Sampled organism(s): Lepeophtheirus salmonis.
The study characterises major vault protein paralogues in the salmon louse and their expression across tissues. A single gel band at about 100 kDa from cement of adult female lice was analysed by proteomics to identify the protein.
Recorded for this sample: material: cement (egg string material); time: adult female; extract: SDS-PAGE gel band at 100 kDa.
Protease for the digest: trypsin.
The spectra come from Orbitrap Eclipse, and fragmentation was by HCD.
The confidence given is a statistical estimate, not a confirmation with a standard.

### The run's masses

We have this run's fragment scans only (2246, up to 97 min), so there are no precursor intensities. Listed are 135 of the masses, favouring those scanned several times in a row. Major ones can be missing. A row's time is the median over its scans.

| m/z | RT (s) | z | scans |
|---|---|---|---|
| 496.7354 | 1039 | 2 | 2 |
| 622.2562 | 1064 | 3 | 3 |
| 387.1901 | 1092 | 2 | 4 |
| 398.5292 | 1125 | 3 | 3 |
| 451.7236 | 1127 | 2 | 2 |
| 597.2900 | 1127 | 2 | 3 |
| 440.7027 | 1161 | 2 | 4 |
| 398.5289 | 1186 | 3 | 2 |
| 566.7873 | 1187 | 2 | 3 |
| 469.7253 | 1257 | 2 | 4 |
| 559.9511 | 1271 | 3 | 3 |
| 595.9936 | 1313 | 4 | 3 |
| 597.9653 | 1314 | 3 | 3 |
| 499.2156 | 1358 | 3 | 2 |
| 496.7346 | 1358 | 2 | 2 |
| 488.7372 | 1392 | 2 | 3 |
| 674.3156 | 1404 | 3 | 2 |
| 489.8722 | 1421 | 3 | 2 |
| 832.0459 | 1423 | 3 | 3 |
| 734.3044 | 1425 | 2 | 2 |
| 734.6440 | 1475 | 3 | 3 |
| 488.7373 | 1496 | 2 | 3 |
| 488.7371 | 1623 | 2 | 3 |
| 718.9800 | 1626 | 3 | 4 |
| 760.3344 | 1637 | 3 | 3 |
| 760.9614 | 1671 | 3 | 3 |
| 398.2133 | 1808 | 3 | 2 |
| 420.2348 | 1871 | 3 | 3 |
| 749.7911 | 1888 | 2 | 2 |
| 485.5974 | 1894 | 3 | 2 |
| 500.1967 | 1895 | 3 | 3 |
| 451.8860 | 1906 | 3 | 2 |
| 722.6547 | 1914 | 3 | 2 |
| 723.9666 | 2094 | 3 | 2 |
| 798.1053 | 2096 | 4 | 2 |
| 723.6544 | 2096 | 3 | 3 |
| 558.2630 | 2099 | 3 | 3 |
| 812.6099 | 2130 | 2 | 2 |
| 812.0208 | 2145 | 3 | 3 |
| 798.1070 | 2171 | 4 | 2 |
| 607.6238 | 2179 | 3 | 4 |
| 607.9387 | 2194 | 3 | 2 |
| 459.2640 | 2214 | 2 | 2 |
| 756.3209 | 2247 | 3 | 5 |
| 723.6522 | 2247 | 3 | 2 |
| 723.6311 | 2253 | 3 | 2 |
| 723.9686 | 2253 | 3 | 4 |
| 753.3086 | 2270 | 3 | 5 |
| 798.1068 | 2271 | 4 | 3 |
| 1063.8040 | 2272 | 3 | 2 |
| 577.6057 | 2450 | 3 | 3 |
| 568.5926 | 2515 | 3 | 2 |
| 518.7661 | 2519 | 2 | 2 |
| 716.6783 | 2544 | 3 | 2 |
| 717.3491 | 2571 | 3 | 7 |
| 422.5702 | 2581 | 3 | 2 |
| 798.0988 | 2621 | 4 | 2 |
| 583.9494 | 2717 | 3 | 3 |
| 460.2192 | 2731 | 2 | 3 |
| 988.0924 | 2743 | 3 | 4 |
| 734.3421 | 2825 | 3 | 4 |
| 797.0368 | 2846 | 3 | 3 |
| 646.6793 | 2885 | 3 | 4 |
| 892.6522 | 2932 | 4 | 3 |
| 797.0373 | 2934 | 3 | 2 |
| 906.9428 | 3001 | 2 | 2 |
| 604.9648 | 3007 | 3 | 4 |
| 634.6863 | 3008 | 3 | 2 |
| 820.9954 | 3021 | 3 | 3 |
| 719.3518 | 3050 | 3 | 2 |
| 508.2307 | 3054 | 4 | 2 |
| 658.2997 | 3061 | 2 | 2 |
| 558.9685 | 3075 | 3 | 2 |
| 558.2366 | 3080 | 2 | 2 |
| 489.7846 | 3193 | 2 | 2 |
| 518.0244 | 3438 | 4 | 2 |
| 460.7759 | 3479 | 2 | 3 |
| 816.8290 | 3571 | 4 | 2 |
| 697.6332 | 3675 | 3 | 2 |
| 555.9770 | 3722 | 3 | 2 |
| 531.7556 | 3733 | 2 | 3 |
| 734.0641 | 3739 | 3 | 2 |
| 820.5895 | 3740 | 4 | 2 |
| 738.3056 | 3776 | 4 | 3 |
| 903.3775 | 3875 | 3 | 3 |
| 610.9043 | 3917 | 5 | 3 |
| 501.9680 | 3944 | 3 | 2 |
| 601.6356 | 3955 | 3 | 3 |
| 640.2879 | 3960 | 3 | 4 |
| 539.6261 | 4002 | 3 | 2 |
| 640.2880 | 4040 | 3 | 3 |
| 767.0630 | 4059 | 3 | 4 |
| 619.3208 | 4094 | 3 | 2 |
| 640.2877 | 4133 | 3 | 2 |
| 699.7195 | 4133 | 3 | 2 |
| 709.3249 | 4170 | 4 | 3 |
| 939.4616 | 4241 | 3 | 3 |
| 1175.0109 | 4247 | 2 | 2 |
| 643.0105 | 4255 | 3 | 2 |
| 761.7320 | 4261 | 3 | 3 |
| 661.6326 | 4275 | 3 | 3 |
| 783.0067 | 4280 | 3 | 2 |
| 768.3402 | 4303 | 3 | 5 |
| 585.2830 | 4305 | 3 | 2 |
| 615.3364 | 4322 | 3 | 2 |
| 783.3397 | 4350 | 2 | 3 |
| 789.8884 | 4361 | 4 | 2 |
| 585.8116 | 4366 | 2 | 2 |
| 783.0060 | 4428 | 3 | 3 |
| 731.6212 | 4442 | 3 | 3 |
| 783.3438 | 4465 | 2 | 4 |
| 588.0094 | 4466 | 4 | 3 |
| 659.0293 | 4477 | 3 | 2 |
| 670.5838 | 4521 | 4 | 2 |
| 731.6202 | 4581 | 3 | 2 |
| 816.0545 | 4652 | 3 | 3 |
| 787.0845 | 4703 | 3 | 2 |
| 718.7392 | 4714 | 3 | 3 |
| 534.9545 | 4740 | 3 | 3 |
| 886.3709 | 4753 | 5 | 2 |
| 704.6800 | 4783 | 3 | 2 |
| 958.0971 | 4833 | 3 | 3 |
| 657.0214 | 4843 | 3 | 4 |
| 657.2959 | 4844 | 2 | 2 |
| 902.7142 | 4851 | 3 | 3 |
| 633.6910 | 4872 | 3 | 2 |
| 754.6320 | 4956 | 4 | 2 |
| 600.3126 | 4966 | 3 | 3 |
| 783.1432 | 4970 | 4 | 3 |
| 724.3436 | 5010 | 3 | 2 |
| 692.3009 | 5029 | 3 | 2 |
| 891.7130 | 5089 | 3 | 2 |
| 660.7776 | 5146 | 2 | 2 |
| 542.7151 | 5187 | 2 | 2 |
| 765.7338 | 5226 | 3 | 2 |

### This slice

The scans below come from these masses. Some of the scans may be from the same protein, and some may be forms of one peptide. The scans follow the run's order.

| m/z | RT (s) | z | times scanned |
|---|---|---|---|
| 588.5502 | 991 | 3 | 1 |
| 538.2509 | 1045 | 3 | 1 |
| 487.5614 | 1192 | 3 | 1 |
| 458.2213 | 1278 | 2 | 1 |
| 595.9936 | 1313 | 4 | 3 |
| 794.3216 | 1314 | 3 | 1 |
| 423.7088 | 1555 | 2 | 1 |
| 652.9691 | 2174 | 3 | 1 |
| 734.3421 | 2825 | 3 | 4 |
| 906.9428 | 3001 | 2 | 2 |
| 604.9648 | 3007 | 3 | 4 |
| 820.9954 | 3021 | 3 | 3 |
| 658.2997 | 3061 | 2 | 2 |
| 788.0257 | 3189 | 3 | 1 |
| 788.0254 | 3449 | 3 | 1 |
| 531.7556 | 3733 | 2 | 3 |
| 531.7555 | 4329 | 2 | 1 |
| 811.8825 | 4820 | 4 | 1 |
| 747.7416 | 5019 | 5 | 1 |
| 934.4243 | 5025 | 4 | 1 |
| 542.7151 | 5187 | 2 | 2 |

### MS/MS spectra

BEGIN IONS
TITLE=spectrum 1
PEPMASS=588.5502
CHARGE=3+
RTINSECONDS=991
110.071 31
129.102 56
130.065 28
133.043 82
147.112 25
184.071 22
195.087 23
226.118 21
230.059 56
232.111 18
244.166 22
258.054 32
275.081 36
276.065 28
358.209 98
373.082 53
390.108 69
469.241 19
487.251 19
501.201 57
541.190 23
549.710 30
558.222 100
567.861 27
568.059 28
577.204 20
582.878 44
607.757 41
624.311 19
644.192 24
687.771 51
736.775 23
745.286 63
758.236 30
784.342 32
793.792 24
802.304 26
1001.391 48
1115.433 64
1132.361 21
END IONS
Assigned peaks:
  147.112 y1 +K
  358.209 y3 +PN
  487.251 y4 +E
  624.311 y5 +H
  784.342 y6 +C[+57.0215]
  1001.391 y8 +GC[+57.0215]
  501.201 y8^2
  1115.433 y9 +N
  558.222 y9^2
  607.757 y10^2 +V
  687.771 y11^2 +C[+57.0215]
  745.286 y12^2 +D
  802.304 y13^2 +N
  275.081 b2 +C[+57.0215]N
  390.108 b3 +D
  129.102 y1-H2O
  469.241 y4-H2O
  549.710 y9-NH3^2
  736.775 y12-NH3^2
  793.792 y13-NH3^2
  258.054 b2-NH3
  373.082 b3-NH3
  133.043 a1
  582.878 precursor-NH3^3
  276.065 int DC[+57.0215]
  110.071 H immonium
Likeliest peptide: C[+57.0215]NDC[+57.0215]VNGC[+57.0215]C[+57.0215]HEPNK
Match confidence: high
Alternative assignments: n/a
Protein: Female cement gland secreted 6 (A0A649ZUV9)

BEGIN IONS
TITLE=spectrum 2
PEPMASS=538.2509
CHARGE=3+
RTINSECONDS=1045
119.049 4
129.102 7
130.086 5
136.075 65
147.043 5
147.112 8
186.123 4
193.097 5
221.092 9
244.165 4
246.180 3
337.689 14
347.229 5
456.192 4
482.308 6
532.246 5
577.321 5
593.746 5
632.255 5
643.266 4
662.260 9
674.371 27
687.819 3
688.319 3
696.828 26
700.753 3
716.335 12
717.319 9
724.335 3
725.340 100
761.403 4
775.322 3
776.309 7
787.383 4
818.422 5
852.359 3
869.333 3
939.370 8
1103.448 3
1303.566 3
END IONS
Assigned peaks:
  147.112 y1 +K
  246.180 y2 +V
  347.229 y3 +T
  577.321 y5 +TE
  674.371 y6 +P
  337.689 y6^2
  761.403 y7 +S
  818.422 y8 +G
  696.828 y13^2
  725.340 y14^2 +G
  221.092 b2 +YG
  939.370 b9
  129.102 y1-H2O
  130.086 y1-NH3
  687.819 y13-H2O^2
  688.319 y13-NH3^2
  716.335 y14-H2O^2
  193.097 a2
  532.246 precursor-H2O^3
  136.075 Y immonium
Likeliest peptide: YGGNRC[+57.0215]SGSPTETVK
Match confidence: high
Alternative assignments: n/a
Protein: Female cement gland secreted 6 (A0A649ZUV9)

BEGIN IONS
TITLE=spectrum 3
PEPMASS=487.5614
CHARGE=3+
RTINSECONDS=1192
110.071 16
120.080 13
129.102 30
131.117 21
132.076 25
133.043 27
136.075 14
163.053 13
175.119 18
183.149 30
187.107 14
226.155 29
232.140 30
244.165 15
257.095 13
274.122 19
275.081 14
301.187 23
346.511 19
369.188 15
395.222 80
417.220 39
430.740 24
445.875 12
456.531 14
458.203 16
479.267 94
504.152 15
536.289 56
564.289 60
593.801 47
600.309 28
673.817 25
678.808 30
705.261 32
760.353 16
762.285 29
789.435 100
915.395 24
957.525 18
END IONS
Assigned peaks:
  175.119 y1 +R
  417.220 y4 +GGQ
  564.289 y5 +F
  789.435 y7 +PK
  395.222 y7^2
  430.740 y8^2 +A
  957.525 y9 +P
  479.267 y9^2
  536.289 y10^2 +N
  593.801 y11^2 +D
  673.817 y12^2 +C[+57.0215]
  275.081 b2 +NC[+57.0215]
  504.152 b4 +DN
  226.155 int PK
  120.080 F immonium
  133.043 C(cam) immonium
Likeliest peptide: NC[+57.0215]DNPAPKFGGQR
Match confidence: high
Alternative assignments: n/a
Protein: Female cement gland secreted 6 (A0A649ZUV9)

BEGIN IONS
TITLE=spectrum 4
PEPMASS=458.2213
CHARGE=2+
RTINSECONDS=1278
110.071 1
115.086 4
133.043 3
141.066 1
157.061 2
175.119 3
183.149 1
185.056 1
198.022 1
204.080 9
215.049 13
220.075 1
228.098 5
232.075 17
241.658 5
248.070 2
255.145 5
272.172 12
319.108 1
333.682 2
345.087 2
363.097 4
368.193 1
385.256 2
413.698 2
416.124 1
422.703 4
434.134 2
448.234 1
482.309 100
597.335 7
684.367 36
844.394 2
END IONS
Assigned peaks:
  175.119 y1 +R
  272.172 y2 +P
  385.256 y3 +I
  482.309 y4 +P
  241.658 y4^2
  597.335 y5 +D
  684.367 y6 +S
  844.394 y7 +C[+57.0215]
  422.703 y7^2
  232.075 b2 +AC[+57.0215]
  319.108 b3 +S
  434.134 b4 +D
  255.145 y2-NH3
  333.682 y6-H2O^2
  413.698 y7-H2O^2
  416.124 b4-H2O
  204.080 a2
  220.075 int C[+57.0215]S-CO
  248.070 int C[+57.0215]S
  345.087 int C[+57.0215]SD-H2O
  363.097 int C[+57.0215]SD
  133.043 C(cam) immonium
Likeliest peptide: AC[+57.0215]SDPIPR
Match confidence: high
Alternative assignments: n/a
Protein: Female cement gland secreted 6 (A0A649ZUV9)

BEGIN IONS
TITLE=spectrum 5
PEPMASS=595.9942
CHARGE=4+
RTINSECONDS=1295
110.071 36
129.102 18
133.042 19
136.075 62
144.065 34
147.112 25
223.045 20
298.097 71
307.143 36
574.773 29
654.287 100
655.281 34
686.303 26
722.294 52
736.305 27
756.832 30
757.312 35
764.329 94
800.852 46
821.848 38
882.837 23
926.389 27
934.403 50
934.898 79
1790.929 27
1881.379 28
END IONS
Assigned peaks:
  147.112 y1 +K
  307.143 y2 +C[+57.0215]
  654.287 y10^2
  764.329 y12^2 +GY
  934.403 y15^2 +PEN
  722.294 y17^3 +C[+57.0215]H
  129.102 y1-H2O
  298.097 int C[+57.0215]H
  110.071 H immonium
  133.042 C(cam) immonium
  136.075 Y immonium
  934.898 y15^2 isotope
Likeliest peptide: DTC[+57.0215]HPENGYC[+57.0215]QRPGEC[+57.0215]IC[+57.0215]K
Match confidence: fairly high
Alternative assignments: n/a
Protein: Female cement gland secreted 6 (A0A649ZUV9)

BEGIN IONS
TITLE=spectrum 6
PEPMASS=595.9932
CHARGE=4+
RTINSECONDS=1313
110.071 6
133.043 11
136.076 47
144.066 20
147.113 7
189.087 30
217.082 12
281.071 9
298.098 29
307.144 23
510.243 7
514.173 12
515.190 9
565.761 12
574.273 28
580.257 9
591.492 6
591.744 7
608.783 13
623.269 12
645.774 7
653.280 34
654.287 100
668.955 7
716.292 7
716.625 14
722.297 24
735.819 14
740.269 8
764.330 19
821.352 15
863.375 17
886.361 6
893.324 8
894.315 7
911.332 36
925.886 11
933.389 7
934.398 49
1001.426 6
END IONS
The same precursor as scan 5 and at about the same time. The peaks in common include scan 5's y1, y2, y10^2, y12^2, y15^2 and y17^3.
Assigned peaks:
  147.113 y1 +K
  307.144 y2 +C[+57.0215]
  580.257 y4 +C[+57.0215]I
  863.375 y7 +PGE
  510.243 y8^2 +R
  574.273 y9^2 +Q
  654.287 y10^2 +C[+57.0215]
  735.819 y11^2 +Y
  764.330 y12^2 +G
  821.352 y13^2 +N
  934.398 y15^2 +PE
  623.269 y15^3
  668.955 y16^3 +H
  722.297 y17^3 +C[+57.0215]
  217.082 b2 +DT
  514.173 b4 +C[+57.0215]H
  740.269 b6 +PE
  911.332 b8 +NG
  565.761 y9-NH3^2
  645.774 y10-NH3^2
  925.886 y15-NH3^2
  893.324 b8-H2O
  189.087 a2
  591.492 precursor-H2O^4
  298.098 int C[+57.0215]H
  110.071 H immonium
  133.043 C(cam) immonium
  136.076 Y immonium
  591.744 precursor-H2O^4 isotope
Likeliest peptide: DTC[+57.0215]HPENGYC[+57.0215]QRPGEC[+57.0215]IC[+57.0215]K
Match confidence: high
Alternative assignments: n/a
Protein: Female cement gland secreted 6 (A0A649ZUV9)

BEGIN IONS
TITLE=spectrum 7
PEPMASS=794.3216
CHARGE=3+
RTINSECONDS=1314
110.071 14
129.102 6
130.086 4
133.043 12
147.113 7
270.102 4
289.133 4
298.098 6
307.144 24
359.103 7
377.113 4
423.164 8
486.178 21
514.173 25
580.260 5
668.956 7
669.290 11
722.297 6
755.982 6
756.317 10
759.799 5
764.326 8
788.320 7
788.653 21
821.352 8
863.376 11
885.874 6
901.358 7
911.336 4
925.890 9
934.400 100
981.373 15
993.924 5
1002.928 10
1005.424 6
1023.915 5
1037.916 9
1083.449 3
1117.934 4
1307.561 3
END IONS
The same neutral mass as scan 6, in a different charge state and at about the same time. Shared peaks include that scan's y2, y4, y7, y12^2, y13^2, y15^2, y16^3 and y17^3.
Assigned peaks:
  147.113 y1 +K
  307.144 y2 +C[+57.0215]
  580.260 y4 +C[+57.0215]I
  863.376 y7 +PGE
  1307.561 y10 +C[+57.0215]QR
  764.326 y12^2 +GY
  821.352 y13^2 +N
  885.874 y14^2 +E
  934.400 y15^2 +P
  1002.928 y16^2 +H
  668.956 y16^3
  722.297 y17^3 +C[+57.0215]
  755.982 y18^3 +T
  377.113 b3 +DTC[+57.0215]
  514.173 b4 +H
  911.336 b8
  759.799 b12^2
  901.358 b15^2 +PGE
  981.373 b16^2 +C[+57.0215]
  1037.916 b17^2 +I
  1117.934 b18^2 +C[+57.0215]
  129.102 y1-H2O
  130.086 y1-NH3
  289.133 y2-H2O
  925.890 y15-NH3^2
  993.924 y16-H2O^2
  359.103 b3-H2O
  486.178 a4
  788.320 precursor-H2O^3
  788.653 precursor-NH3^3
  270.102 int C[+57.0215]H-CO
  298.098 int C[+57.0215]H
  110.071 H immonium
  133.043 C(cam) immonium
  669.290 y16^3 isotope
  756.317 y18^3 isotope
Likeliest peptide: DTC[+57.0215]HPENGYC[+57.0215]QRPGEC[+57.0215]IC[+57.0215]K
Match confidence: high
Alternative assignments: n/a
Protein: Female cement gland secreted 6 (A0A649ZUV9)

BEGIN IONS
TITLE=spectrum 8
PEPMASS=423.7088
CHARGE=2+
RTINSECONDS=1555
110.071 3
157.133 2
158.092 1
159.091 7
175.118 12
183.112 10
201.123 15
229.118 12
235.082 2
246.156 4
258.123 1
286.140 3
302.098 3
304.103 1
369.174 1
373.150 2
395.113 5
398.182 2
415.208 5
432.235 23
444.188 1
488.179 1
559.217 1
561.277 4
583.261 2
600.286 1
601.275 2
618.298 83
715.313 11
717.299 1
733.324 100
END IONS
Assigned peaks:
  175.118 y1 +R
  246.156 y2 +A
  432.235 y3 +W
  561.277 y4 +E
  618.298 y5 +G
  733.324 y6 +D
  229.118 b2 +ID
  286.140 b3 +G
  158.092 y1-NH3
  415.208 y3-NH3
  600.286 y5-H2O
  601.275 y5-NH3
  715.313 y6-H2O
  201.123 a2
  258.123 int WA
  302.098 int DGE
  373.150 int GEW
  444.188 int GEWA
  488.179 int DGEW
  159.091 W immonium
Likeliest peptide: IDGEWAR
Match confidence: high
Alternative assignments: n/a
Protein: Female cement gland secreted 6 (A0A649ZUV9)

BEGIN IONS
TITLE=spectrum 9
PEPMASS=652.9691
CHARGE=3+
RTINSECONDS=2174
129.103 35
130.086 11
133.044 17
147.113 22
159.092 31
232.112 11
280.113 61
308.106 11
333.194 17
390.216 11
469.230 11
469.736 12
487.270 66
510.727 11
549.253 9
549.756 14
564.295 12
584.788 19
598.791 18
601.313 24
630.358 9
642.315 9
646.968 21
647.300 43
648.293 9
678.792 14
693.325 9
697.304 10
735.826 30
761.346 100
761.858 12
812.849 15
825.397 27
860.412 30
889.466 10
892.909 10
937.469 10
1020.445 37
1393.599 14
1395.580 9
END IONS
Assigned peaks:
  147.113 y1 +K
  333.194 y2 +W
  390.216 y3 +G
  487.270 y4 +P
  601.313 y5 +N
  761.346 y6 +C[+57.0215]
  860.412 y7 +V
  1020.445 y8 +C[+57.0215]
  510.727 y8^2
  1393.599 y11 +PFE
  697.304 y11^2
  825.397 y13^2 +KK
  308.106 b2 +C[+57.0215]F
  564.295 b4 +KK
  937.469 b7 +PFE
  469.230 b7^2
  549.253 b8^2 +C[+57.0215]
  598.791 b9^2 +V
  678.792 b10^2 +C[+57.0215]
  735.826 b11^2 +N
  812.849 b13^2 +PG
  129.103 y1-H2O
  130.086 y1-NH3
  133.044 a1
  280.113 a2
  646.968 precursor-H2O^3
  647.300 precursor-NH3^3
  159.092 W immonium
Likeliest peptide: C[+57.0215]FKKPFEC[+57.0215]VC[+57.0215]NPGWK
Match confidence: high
Alternative assignments: n/a
Protein: Female cement gland secreted 6 (A0A649ZUV9)

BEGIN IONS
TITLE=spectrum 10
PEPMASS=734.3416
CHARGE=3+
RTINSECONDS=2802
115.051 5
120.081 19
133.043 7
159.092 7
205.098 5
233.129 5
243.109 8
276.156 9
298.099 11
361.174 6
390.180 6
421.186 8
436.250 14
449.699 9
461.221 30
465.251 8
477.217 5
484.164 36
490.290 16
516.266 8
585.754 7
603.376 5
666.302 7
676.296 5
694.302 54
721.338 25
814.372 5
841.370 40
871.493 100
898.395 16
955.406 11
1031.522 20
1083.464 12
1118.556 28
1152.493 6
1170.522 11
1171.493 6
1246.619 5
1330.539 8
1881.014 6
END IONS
Assigned peaks:
  276.156 y2 +EK
  490.290 y4 +TI
  603.376 y5 +I
  871.493 y8 +PGN
  436.250 y8^2
  1031.522 y9 +C[+57.0215]
  516.266 y9^2
  1118.556 y10 +S
  1246.619 y11 +Q
  298.099 b2 +HC[+57.0215]
  484.164 b4 +GE
  694.302 b6 +PL
  841.370 b7 +F
  421.186 b7^2
  898.395 b8 +G
  449.699 b8^2
  955.406 b9 +G
  1083.464 b10 +Q
  585.754 b11^2 +S
  1330.539 b12 +C[+57.0215]
  676.296 b6-H2O
  1152.493 b11-H2O
  666.302 a6
  115.051 int GG
  205.098 int FG
  243.109 int GGQ
  390.180 int FGGQ
  120.081 F immonium
  133.043 C(cam) immonium
Likeliest peptide: HC[+57.0215]GEPLFGGQSC[+57.0215]PGNITIEK
Match confidence: high
Alternative assignments: n/a
Protein: Female cement gland secreted 6 (A0A649ZUV9)

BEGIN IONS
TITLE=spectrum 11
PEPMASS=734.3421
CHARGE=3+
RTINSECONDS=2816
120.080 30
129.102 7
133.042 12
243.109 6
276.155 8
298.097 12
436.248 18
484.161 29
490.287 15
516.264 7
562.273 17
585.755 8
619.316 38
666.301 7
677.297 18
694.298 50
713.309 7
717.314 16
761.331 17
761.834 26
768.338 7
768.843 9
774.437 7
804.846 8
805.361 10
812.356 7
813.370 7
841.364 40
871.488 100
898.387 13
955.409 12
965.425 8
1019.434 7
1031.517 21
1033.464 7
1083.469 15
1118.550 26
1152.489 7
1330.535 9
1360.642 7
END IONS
The same precursor as scan 10 and at about the same time. Shared peaks include that scan's b12, y2, y4, y8, y8^2, y9, y9^2 and y10.
Assigned peaks:
  276.155 y2 +EK
  490.287 y4 +TI
  774.437 y7 +GNI
  871.488 y8 +P
  436.248 y8^2
  1031.517 y9 +C[+57.0215]
  516.264 y9^2
  1118.550 y10 +S
  1360.642 y13 +GGQ
  298.097 b2 +HC[+57.0215]
  484.161 b4 +GE
  694.298 b6 +PL
  841.364 b7 +F
  898.387 b8 +G
  955.409 b9 +G
  1083.469 b10 +Q
  585.755 b11^2 +S
  1330.535 b12 +C[+57.0215]
  129.102 y1-H2O
  1152.489 b11-H2O
  1019.434 b19-NH3^2
  666.301 a6
  813.370 a7
  243.109 int GGQ
  120.080 F immonium
  133.042 C(cam) immonium
Likeliest peptide: HC[+57.0215]GEPLFGGQSC[+57.0215]PGNITIEK
Match confidence: high
Alternative assignments: n/a
Protein: Female cement gland secreted 6 (A0A649ZUV9)

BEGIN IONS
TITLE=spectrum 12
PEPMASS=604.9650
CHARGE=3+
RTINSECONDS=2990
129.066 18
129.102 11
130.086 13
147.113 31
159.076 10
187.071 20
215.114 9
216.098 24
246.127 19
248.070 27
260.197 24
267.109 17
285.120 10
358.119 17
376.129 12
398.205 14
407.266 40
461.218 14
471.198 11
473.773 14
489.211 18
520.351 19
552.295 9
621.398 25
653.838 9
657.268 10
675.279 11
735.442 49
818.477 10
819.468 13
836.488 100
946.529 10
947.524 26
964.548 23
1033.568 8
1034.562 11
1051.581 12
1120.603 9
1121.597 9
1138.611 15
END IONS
Assigned peaks:
  147.113 y1 +K
  260.197 y2 +I
  407.266 y3 +F
  520.351 y4 +L
  621.398 y5 +T
  735.442 y6 +N
  836.488 y7 +T
  964.548 y8 +Q
  1051.581 y9 +S
  1138.611 y10 +S
  129.066 b2 +GA
  216.098 b3 +S
  376.129 b4 +C[+57.0215]
  489.211 b5 +I
  675.279 b7 +GE
  129.102 y1-H2O
  130.086 y1-NH3
  818.477 y7-H2O
  819.468 y7-NH3
  946.529 y8-H2O
  947.524 y8-NH3
  473.773 y8-H2O^2
  1033.568 y9-H2O
  1034.562 y9-NH3
  1120.603 y10-H2O
  653.838 y12-H2O^2
  358.119 b4-H2O
  471.198 b5-H2O
  657.268 b7-H2O
  461.218 a5
  159.076 int AS
  187.071 int GE
  248.070 int SC[+57.0215]
  1121.597 y10-H2O isotope
Likeliest peptide: GASC[+57.0215]IGESSQTNTLFIK
Match confidence: high
Alternative assignments: n/a
Protein: Female cement gland secreted 6 (A0A649ZUV9)

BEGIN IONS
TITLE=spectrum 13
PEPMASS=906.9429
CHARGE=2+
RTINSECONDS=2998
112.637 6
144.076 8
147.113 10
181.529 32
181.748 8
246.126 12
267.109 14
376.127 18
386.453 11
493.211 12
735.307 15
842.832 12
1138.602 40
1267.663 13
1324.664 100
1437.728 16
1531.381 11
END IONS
Same neutral mass as scan 12, in a different charge state and at about the same time. The peaks in common include scan 12's b4, y1 and y10.
Assigned peaks:
  147.113 y1 +K
  1138.602 y10
  1267.663 y11 +E
  1324.664 y12 +G
  376.127 b4
Likeliest peptide: GASC[+57.0215]IGESSQTNTLFIK
Match confidence: fairly high
Alternative assignments: n/a
Protein: Female cement gland secreted 6 (A0A649ZUV9)

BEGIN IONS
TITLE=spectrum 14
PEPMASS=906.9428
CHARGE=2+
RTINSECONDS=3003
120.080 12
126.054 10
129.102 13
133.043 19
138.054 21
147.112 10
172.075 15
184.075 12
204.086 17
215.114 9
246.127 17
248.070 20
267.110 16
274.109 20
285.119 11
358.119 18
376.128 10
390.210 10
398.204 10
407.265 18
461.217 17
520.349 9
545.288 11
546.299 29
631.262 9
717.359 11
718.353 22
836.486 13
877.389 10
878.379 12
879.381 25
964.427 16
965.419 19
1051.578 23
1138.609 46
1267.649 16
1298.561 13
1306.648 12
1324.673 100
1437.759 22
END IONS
Same precursor as scan 13 and at about the same time. Shared peaks include scan 13's b4, y1, y10, y11 and y12.
Assigned peaks:
  147.112 y1 +K
  407.265 y3 +FI
  520.349 y4 +L
  836.486 y7 +TNT
  1051.578 y9 +SQ
  1138.609 y10 +S
  1267.649 y11 +E
  1324.673 y12 +G
  1437.759 y13 +I
  376.128 b4
  129.102 y1-H2O
  358.119 b4-H2O
  248.070 int SC[+57.0215]
  120.080 F immonium
  133.043 C(cam) immonium
Likeliest peptide: GASC[+57.0215]IGESSQTNTLFIK
Match confidence: high
Alternative assignments: n/a
Protein: Female cement gland secreted 6 (A0A649ZUV9)

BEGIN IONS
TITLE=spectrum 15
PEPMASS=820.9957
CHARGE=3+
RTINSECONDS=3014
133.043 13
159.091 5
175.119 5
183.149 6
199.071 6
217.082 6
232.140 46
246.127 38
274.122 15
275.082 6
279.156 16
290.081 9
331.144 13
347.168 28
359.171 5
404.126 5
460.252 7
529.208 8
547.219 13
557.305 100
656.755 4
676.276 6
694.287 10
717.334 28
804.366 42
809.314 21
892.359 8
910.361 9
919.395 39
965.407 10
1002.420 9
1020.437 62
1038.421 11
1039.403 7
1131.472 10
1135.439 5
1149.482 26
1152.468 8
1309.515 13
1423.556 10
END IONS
Assigned peaks:
  175.119 y1 +R
  232.140 y2 +G
  347.168 y3 +D
  460.252 y4 +I
  557.305 y5 +P
  279.156 y5^2
  717.334 y6 +C[+57.0215]
  359.171 y6^2
  804.366 y7 +S
  919.395 y8 +D
  1020.437 y9 +T
  1149.482 y10 +E
  1309.515 y11 +C[+57.0215]
  1423.556 y12 +N
  274.122 b2 +C[+57.0215]L
  331.144 b3 +G
  547.219 b5 +SE
  694.287 b6 +F
  809.314 b7 +D
  910.361 b8 +T
  1038.421 b9 +Q
  1152.468 b10 +N
  1131.472 y10-H2O
  529.208 b5-H2O
  676.276 b6-H2O
  892.359 b8-H2O
  1135.439 b10-NH3
  133.043 a1
  246.127 a2
  199.071 int SE-H2O
  217.082 int SE
  275.082 int NC[+57.0215]
  290.081 int C[+57.0215]E
  404.126 int NC[+57.0215]E
Likeliest peptide: C[+57.0215]LGSEFDTQNC[+57.0215]ETDSC[+57.0215]PIDGR
Match confidence: high
Alternative assignments: n/a
Protein: Female cement gland secreted 6 (A0A649ZUV9)

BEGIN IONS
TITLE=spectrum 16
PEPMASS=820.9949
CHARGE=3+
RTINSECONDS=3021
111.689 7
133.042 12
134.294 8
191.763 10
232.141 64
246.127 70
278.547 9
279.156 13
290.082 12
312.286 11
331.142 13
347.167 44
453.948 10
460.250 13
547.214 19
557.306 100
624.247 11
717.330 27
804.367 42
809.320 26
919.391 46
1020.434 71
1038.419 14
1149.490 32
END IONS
The same precursor as scan 15 and at about the same time. Recurring here: scan 15's y4, y5, y5^2, y6, y7, y8, y9 and y10.
Assigned peaks:
  232.141 y2 +GR
  347.167 y3 +D
  460.250 y4 +I
  557.306 y5 +P
  279.156 y5^2
  717.330 y6 +C[+57.0215]
  804.367 y7 +S
  919.391 y8 +D
  1020.434 y9 +T
  1149.490 y10 +E
  331.142 b3 +C[+57.0215]LG
  547.214 b5 +SE
  809.320 b7 +FD
  1038.419 b9 +TQ
  133.042 a1
  246.127 a2
  290.082 int C[+57.0215]E
Likeliest peptide: C[+57.0215]LGSEFDTQNC[+57.0215]ETDSC[+57.0215]PIDGR
Match confidence: high
Alternative assignments: n/a
Protein: Female cement gland secreted 6 (A0A649ZUV9)

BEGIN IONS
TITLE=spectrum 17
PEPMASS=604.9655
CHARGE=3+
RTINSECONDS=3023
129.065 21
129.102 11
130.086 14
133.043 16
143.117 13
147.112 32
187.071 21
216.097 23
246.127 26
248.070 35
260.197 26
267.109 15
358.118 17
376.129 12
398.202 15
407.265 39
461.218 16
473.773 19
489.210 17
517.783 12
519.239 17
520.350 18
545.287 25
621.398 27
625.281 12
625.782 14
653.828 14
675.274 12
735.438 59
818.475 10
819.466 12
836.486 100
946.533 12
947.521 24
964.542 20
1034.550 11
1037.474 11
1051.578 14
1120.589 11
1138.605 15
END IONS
The same precursor as scan 12. The peaks in common include scan 12's y3, y4, y5, y6, y7, y8, y9 and y10.
Assigned peaks:
  147.112 y1 +K
  260.197 y2 +I
  407.265 y3 +F
  520.350 y4 +L
  621.398 y5 +T
  735.438 y6 +N
  836.486 y7 +T
  964.542 y8 +Q
  1051.578 y9 +S
  1138.605 y10 +S
  129.065 b2 +GA
  216.097 b3 +S
  376.129 b4 +C[+57.0215]
  489.210 b5 +I
  675.274 b7 +GE
  129.102 y1-H2O
  130.086 y1-NH3
  818.475 y7-H2O
  819.466 y7-NH3
  946.533 y8-H2O
  947.521 y8-NH3
  473.773 y8-H2O^2
  1034.550 y9-NH3
  517.783 y9-NH3^2
  1120.589 y10-H2O
  653.828 y12-H2O^2
  358.118 b4-H2O
  461.218 a5
  187.071 int GE
  248.070 int SC[+57.0215]
  133.043 C(cam) immonium
Likeliest peptide: GASC[+57.0215]IGESSQTNTLFIK
Match confidence: high
Alternative assignments: n/a
Protein: Female cement gland secreted 6 (A0A649ZUV9)

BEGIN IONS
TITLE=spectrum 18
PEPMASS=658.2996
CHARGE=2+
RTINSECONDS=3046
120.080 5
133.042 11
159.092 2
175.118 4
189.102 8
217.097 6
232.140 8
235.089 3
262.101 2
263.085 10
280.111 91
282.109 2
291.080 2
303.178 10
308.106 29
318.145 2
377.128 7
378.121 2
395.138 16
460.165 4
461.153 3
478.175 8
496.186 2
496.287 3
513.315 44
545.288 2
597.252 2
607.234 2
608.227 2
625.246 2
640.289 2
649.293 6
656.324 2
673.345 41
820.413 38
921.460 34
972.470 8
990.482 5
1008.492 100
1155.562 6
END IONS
Assigned peaks:
  175.118 y1 +R
  232.140 y2 +G
  303.178 y3 +A
  513.315 y5 +PI
  673.345 y6 +C[+57.0215]
  820.413 y7 +F
  921.460 y8 +T
  1008.492 y9 +S
  1155.562 y10 +F
  308.106 b2 +C[+57.0215]F
  395.138 b3 +S
  496.186 b4 +T
  496.287 y5-NH3
  656.324 y6-NH3
  990.482 y9-H2O
  377.128 b3-H2O
  478.175 b4-H2O
  625.246 b5-H2O
  133.042 a1
  280.111 a2
  649.293 precursor-H2O^2
  120.080 F immonium
Likeliest peptide: C[+57.0215]FSTFC[+57.0215]PIAGR
Match confidence: high
Alternative assignments: n/a
Protein: Female cement gland secreted 6 (A0A649ZUV9)

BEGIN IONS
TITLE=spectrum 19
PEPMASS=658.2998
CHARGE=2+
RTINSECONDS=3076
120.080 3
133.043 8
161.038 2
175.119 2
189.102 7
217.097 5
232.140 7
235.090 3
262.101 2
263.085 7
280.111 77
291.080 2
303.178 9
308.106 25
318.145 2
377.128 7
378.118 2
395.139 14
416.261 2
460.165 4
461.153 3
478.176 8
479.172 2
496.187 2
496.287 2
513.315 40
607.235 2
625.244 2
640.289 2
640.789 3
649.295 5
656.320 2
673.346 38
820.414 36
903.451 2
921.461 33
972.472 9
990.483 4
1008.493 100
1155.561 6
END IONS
The same precursor as scan 18. Shared peaks include scan 18's y2, y3, y5, y6, y7, y8, y9 and y10.
Assigned peaks:
  175.119 y1 +R
  232.140 y2 +G
  303.178 y3 +A
  416.261 y4 +I
  513.315 y5 +P
  673.346 y6 +C[+57.0215]
  820.414 y7 +F
  921.461 y8 +T
  1008.493 y9 +S
  1155.561 y10 +F
  308.106 b2 +C[+57.0215]F
  395.139 b3 +S
  496.187 b4 +T
  496.287 y5-NH3
  656.320 y6-NH3
  903.451 y8-H2O
  990.483 y9-H2O
  377.128 b3-H2O
  478.176 b4-H2O
  625.244 b5-H2O
  133.043 a1
  280.111 a2
  649.295 precursor-H2O^2
  120.080 F immonium
Likeliest peptide: C[+57.0215]FSTFC[+57.0215]PIAGR
Match confidence: high
Alternative assignments: n/a
Protein: Female cement gland secreted 6 (A0A649ZUV9)

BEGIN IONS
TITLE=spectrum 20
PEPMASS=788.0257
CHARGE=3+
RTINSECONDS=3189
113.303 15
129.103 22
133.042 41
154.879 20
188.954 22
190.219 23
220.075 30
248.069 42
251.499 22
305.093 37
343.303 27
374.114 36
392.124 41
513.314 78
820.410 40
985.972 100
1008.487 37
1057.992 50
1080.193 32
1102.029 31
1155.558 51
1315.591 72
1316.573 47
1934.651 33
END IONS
Compared with scan 19, this peptide measures about 1046.47 Da heavier. The peaks in common include that scan's y5, y7, y9 and y10.
Assigned peaks:
  513.314 y5
  820.410 y7 +FC[+57.0215]
  1008.487 y9 +ST
  1155.558 y10 +F
  1315.591 y11 +C[+57.0215]
  985.972 y17^2
  1057.992 y19^2 +GS
  248.069 b2 +C[+57.0215]S
  305.093 b3 +G
  392.124 b4 +S
  374.114 b4-H2O
  133.042 a1
  220.075 a2
Likeliest peptide: C[+57.0215]SGSPTETVKC[+57.0215]FSTFC[+57.0215]PIAGR
Match confidence: fairly high
Alternative assignments: n/a
Protein: Female cement gland secreted 6 (A0A649ZUV9)

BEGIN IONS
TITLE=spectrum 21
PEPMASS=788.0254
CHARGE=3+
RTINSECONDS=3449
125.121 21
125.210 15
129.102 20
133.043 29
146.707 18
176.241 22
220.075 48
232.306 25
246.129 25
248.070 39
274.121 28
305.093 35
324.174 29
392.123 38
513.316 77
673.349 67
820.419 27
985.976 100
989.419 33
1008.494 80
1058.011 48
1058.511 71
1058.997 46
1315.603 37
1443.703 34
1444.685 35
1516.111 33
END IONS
Same precursor as scan 20, but 4 min later. Recurring here: that scan's b3, b4, y5, y7, y9, y11, y17^2 and y19^2.
Assigned peaks:
  513.316 y5
  673.349 y6 +C[+57.0215]
  820.419 y7 +F
  1008.494 y9 +ST
  1315.603 y11 +C[+57.0215]F
  1443.703 y12 +K
  985.976 y17^2
  1058.011 y19^2 +GS
  248.070 b2 +C[+57.0215]S
  305.093 b3 +G
  392.123 b4 +S
  133.043 a1
  220.075 a2
  1058.511 y19^2 isotope
Likeliest peptide: C[+57.0215]SGSPTETVKC[+57.0215]FSTFC[+57.0215]PIAGR
Match confidence: fairly high
Alternative assignments: n/a
Protein: Female cement gland secreted 6 (A0A649ZUV9)

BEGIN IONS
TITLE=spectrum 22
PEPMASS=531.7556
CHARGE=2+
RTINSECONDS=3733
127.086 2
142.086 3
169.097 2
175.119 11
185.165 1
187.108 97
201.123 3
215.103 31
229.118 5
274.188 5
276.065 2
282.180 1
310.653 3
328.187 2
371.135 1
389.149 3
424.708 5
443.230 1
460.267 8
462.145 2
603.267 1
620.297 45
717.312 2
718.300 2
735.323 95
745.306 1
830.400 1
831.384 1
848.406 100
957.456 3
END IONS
Assigned peaks:
  175.119 y1 +R
  274.188 y2 +V
  460.267 y3 +W
  620.297 y4 +C[+57.0215]
  310.653 y4^2
  735.323 y5 +D
  848.406 y6 +I
  424.708 y6^2
  215.103 b2 +DV
  328.187 b3 +I
  603.267 y4-NH3
  717.312 y5-H2O
  718.300 y5-NH3
  830.400 y6-H2O
  831.384 y6-NH3
  187.108 a2
  201.123 int ID-CO
  229.118 int ID
  276.065 int DC[+57.0215]
  389.149 int IDC[+57.0215]
  462.145 int DC[+57.0215]W
Likeliest peptide: DVIDC[+57.0215]WVR
Match confidence: high
Alternative assignments: n/a
Protein: Female cement gland secreted 6 (A0A649ZUV9)

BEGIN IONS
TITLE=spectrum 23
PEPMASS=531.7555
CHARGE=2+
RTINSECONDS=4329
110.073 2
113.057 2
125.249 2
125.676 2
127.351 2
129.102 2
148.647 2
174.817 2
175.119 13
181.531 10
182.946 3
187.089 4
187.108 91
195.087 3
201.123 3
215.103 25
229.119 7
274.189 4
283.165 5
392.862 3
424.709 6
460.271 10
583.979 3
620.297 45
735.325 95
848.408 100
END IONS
Same precursor as scan 22, but 10 min later. The peaks in common include scan 22's b2, y1, y2, y3, y4, y5, y6 and y6^2.
Assigned peaks:
  175.119 y1 +R
  274.189 y2 +V
  460.271 y3 +W
  620.297 y4 +C[+57.0215]
  735.325 y5 +D
  848.408 y6 +I
  424.709 y6^2
  215.103 b2 +DV
  187.108 a2
  201.123 int ID-CO
  229.119 int ID
Likeliest peptide: DVIDC[+57.0215]WVR
Match confidence: high
Alternative assignments: n/a
Protein: Female cement gland secreted 6 (A0A649ZUV9)

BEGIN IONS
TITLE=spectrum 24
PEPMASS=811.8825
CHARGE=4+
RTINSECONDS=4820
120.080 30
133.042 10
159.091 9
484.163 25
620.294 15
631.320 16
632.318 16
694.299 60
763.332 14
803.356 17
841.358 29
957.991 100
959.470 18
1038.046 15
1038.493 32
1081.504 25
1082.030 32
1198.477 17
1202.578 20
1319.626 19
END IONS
Relative to scan 11, this peptide measures about 1043.50 Da heavier. Recurring here: scan 11's b4, b6 and b7. Shifted by that mass, divided by the ion's charge: that scan's y2 to 1319.626 (y10 here), y8^2 to 957.991 (y16^2 here).
Assigned peaks:
  620.294 y4
  1319.626 y10
  957.991 y16^2
  1081.504 y18^2 +SC[+57.0215]
  1202.578 y21^2 +GGQ
  484.163 b4
  694.299 b6 +PL
  841.358 b7 +F
  120.080 F immonium
  133.042 C(cam) immonium
  159.091 W immonium
Likeliest peptide: HC[+57.0215]GEPLFGGQSC[+57.0215]PGNITIEKDVIDC[+57.0215]WVR
Match confidence: fairly high
Alternative assignments: n/a
Protein: Female cement gland secreted 6 (A0A649ZUV9)

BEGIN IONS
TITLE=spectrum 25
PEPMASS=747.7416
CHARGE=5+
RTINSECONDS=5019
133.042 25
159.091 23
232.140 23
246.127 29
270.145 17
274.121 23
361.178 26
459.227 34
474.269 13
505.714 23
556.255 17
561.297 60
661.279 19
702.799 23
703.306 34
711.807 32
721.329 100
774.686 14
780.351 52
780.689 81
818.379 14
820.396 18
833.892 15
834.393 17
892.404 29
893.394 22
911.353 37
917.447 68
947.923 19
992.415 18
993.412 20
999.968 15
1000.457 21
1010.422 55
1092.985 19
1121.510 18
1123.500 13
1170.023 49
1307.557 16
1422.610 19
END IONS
Assigned peaks:
  232.140 y2 +GR
  361.178 y3 +E
  474.269 y4 +I
  561.297 y5 +S
  721.329 y6 +C[+57.0215]
  820.396 y7 +V
  917.447 y8 +P
  459.227 y8^2
  1307.557 y11 +C[+57.0215]ET
  892.404 y15^2
  1092.985 y18^2 +WSQ
  1121.510 y19^2 +G
  1170.023 y20^2 +P
  780.351 y20^3
  911.353 b8
  1010.422 b9 +V
  1123.500 b10 +I
  703.306 y6-H2O
  947.923 y16-NH3^2
  992.415 b9-H2O
  246.127 int IC[+57.0215]-CO
  274.121 int IC[+57.0215]
  133.042 C(cam) immonium
  159.091 W immonium
  780.689 y20^3 isotope
  993.412 b9-H2O isotope
Likeliest peptide: YTC[+57.0215]DSIGNVIC[+57.0215]LPGWSQPEHLC[+57.0215]ETPVC[+57.0215]SIEGR
Match confidence: high
Alternative assignments: n/a
Protein: Female cement gland secreted 6 (A0A649ZUV9)

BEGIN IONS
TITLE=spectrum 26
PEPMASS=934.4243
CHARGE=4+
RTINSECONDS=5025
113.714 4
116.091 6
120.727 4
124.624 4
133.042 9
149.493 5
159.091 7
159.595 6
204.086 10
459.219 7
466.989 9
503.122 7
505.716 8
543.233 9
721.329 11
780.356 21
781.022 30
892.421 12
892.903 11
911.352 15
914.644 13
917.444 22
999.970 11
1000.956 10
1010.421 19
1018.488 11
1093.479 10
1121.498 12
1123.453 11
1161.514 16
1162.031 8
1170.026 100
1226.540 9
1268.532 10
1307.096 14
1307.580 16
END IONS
The same neutral mass as scan 25, at another charge and at about the same time. The peaks in common include that scan's b9, y6, y8, y11, y15^2, y19^2, y20^2 and y20^3.
Assigned peaks:
  721.329 y6
  917.444 y8 +PV
  1018.488 y9 +T
  1307.580 y11 +C[+57.0215]E
  892.421 y15^2
  999.970 y17^2 +SQ
  1121.498 y19^2 +GW
  1170.026 y20^2 +P
  780.356 y20^3
  911.352 b8
  1010.421 b9 +V
  1161.514 y20-NH3^2
  133.042 C(cam) immonium
  159.091 W immonium
Likeliest peptide: YTC[+57.0215]DSIGNVIC[+57.0215]LPGWSQPEHLC[+57.0215]ETPVC[+57.0215]SIEGR
Match confidence: fairly high
Alternative assignments: n/a
Protein: Female cement gland secreted 6 (A0A649ZUV9)

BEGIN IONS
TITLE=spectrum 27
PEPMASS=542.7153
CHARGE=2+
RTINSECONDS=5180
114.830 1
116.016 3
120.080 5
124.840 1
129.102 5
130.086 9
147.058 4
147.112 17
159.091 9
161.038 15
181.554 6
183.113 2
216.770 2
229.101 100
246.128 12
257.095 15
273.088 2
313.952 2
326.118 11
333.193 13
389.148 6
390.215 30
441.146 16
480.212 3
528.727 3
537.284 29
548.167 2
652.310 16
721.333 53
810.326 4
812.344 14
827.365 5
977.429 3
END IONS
Assigned peaks: none made
Likeliest peptide: no confident match

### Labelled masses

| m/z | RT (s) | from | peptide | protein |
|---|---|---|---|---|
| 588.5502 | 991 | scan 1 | C[+57.0215]NDC[+57.0215]VNGC[+57.0215]C[+57.0215]HEPNK | Female cement gland secreted 6 (A0A649ZUV9) |
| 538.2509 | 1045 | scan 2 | YGGNRC[+57.0215]SGSPTETVK | Female cement gland secreted 6 (A0A649ZUV9) |
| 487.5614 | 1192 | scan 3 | NC[+57.0215]DNPAPKFGGQR | Female cement gland secreted 6 (A0A649ZUV9) |
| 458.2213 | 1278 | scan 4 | AC[+57.0215]SDPIPR | Female cement gland secreted 6 (A0A649ZUV9) |
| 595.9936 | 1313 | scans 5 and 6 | DTC[+57.0215]HPENGYC[+57.0215]QRPGEC[+57.0215]IC[+57.0215]K | Female cement gland secreted 6 (A0A649ZUV9) |
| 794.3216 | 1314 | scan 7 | DTC[+57.0215]HPENGYC[+57.0215]QRPGEC[+57.0215]IC[+57.0215]K | Female cement gland secreted 6 (A0A649ZUV9) |
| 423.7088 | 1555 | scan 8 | IDGEWAR | Female cement gland secreted 6 (A0A649ZUV9) |
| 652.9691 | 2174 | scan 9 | C[+57.0215]FKKPFEC[+57.0215]VC[+57.0215]NPGWK | Female cement gland secreted 6 (A0A649ZUV9) |
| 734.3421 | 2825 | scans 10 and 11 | HC[+57.0215]GEPLFGGQSC[+57.0215]PGNITIEK | Female cement gland secreted 6 (A0A649ZUV9) |
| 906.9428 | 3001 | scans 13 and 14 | GASC[+57.0215]IGESSQTNTLFIK | Female cement gland secreted 6 (A0A649ZUV9) |
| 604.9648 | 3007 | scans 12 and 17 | GASC[+57.0215]IGESSQTNTLFIK | Female cement gland secreted 6 (A0A649ZUV9) |
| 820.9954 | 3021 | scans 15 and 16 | C[+57.0215]LGSEFDTQNC[+57.0215]ETDSC[+57.0215]PIDGR | Female cement gland secreted 6 (A0A649ZUV9) |
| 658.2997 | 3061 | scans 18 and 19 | C[+57.0215]FSTFC[+57.0215]PIAGR | Female cement gland secreted 6 (A0A649ZUV9) |
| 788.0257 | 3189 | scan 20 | C[+57.0215]SGSPTETVKC[+57.0215]FSTFC[+57.0215]PIAGR | Female cement gland secreted 6 (A0A649ZUV9) |
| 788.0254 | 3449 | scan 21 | C[+57.0215]SGSPTETVKC[+57.0215]FSTFC[+57.0215]PIAGR | Female cement gland secreted 6 (A0A649ZUV9) |
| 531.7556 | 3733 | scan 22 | DVIDC[+57.0215]WVR | Female cement gland secreted 6 (A0A649ZUV9) |
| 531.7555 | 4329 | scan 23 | DVIDC[+57.0215]WVR | Female cement gland secreted 6 (A0A649ZUV9) |
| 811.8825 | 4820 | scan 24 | HC[+57.0215]GEPLFGGQSC[+57.0215]PGNITIEKDVIDC[+57.0215]WVR | Female cement gland secreted 6 (A0A649ZUV9) |
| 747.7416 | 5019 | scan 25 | YTC[+57.0215]DSIGNVIC[+57.0215]LPGWSQPEHLC[+57.0215]ETPVC[+57.0215]SIEGR | Female cement gland secreted 6 (A0A649ZUV9) |
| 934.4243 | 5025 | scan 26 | YTC[+57.0215]DSIGNVIC[+57.0215]LPGWSQPEHLC[+57.0215]ETPVC[+57.0215]SIEGR | Female cement gland secreted 6 (A0A649ZUV9) |
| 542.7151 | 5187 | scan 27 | unlabelled | - |

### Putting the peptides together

- Scans 1, 2, 3, 4, 5, 6, 7, 8, 9, 10, 11, 12, 13, 14, 15, 16, 17, 18, 19, 20, 21, 22, 23, 24, 25 and 26: 15 peptides of Female cement gland secreted 6 (A0A649ZUV9). These scans cover residues 54-85, 145-158, 184-198, 209-227, 321-327, 348-381, 415-431, 462-489 and 521-554 of its 1702 residues.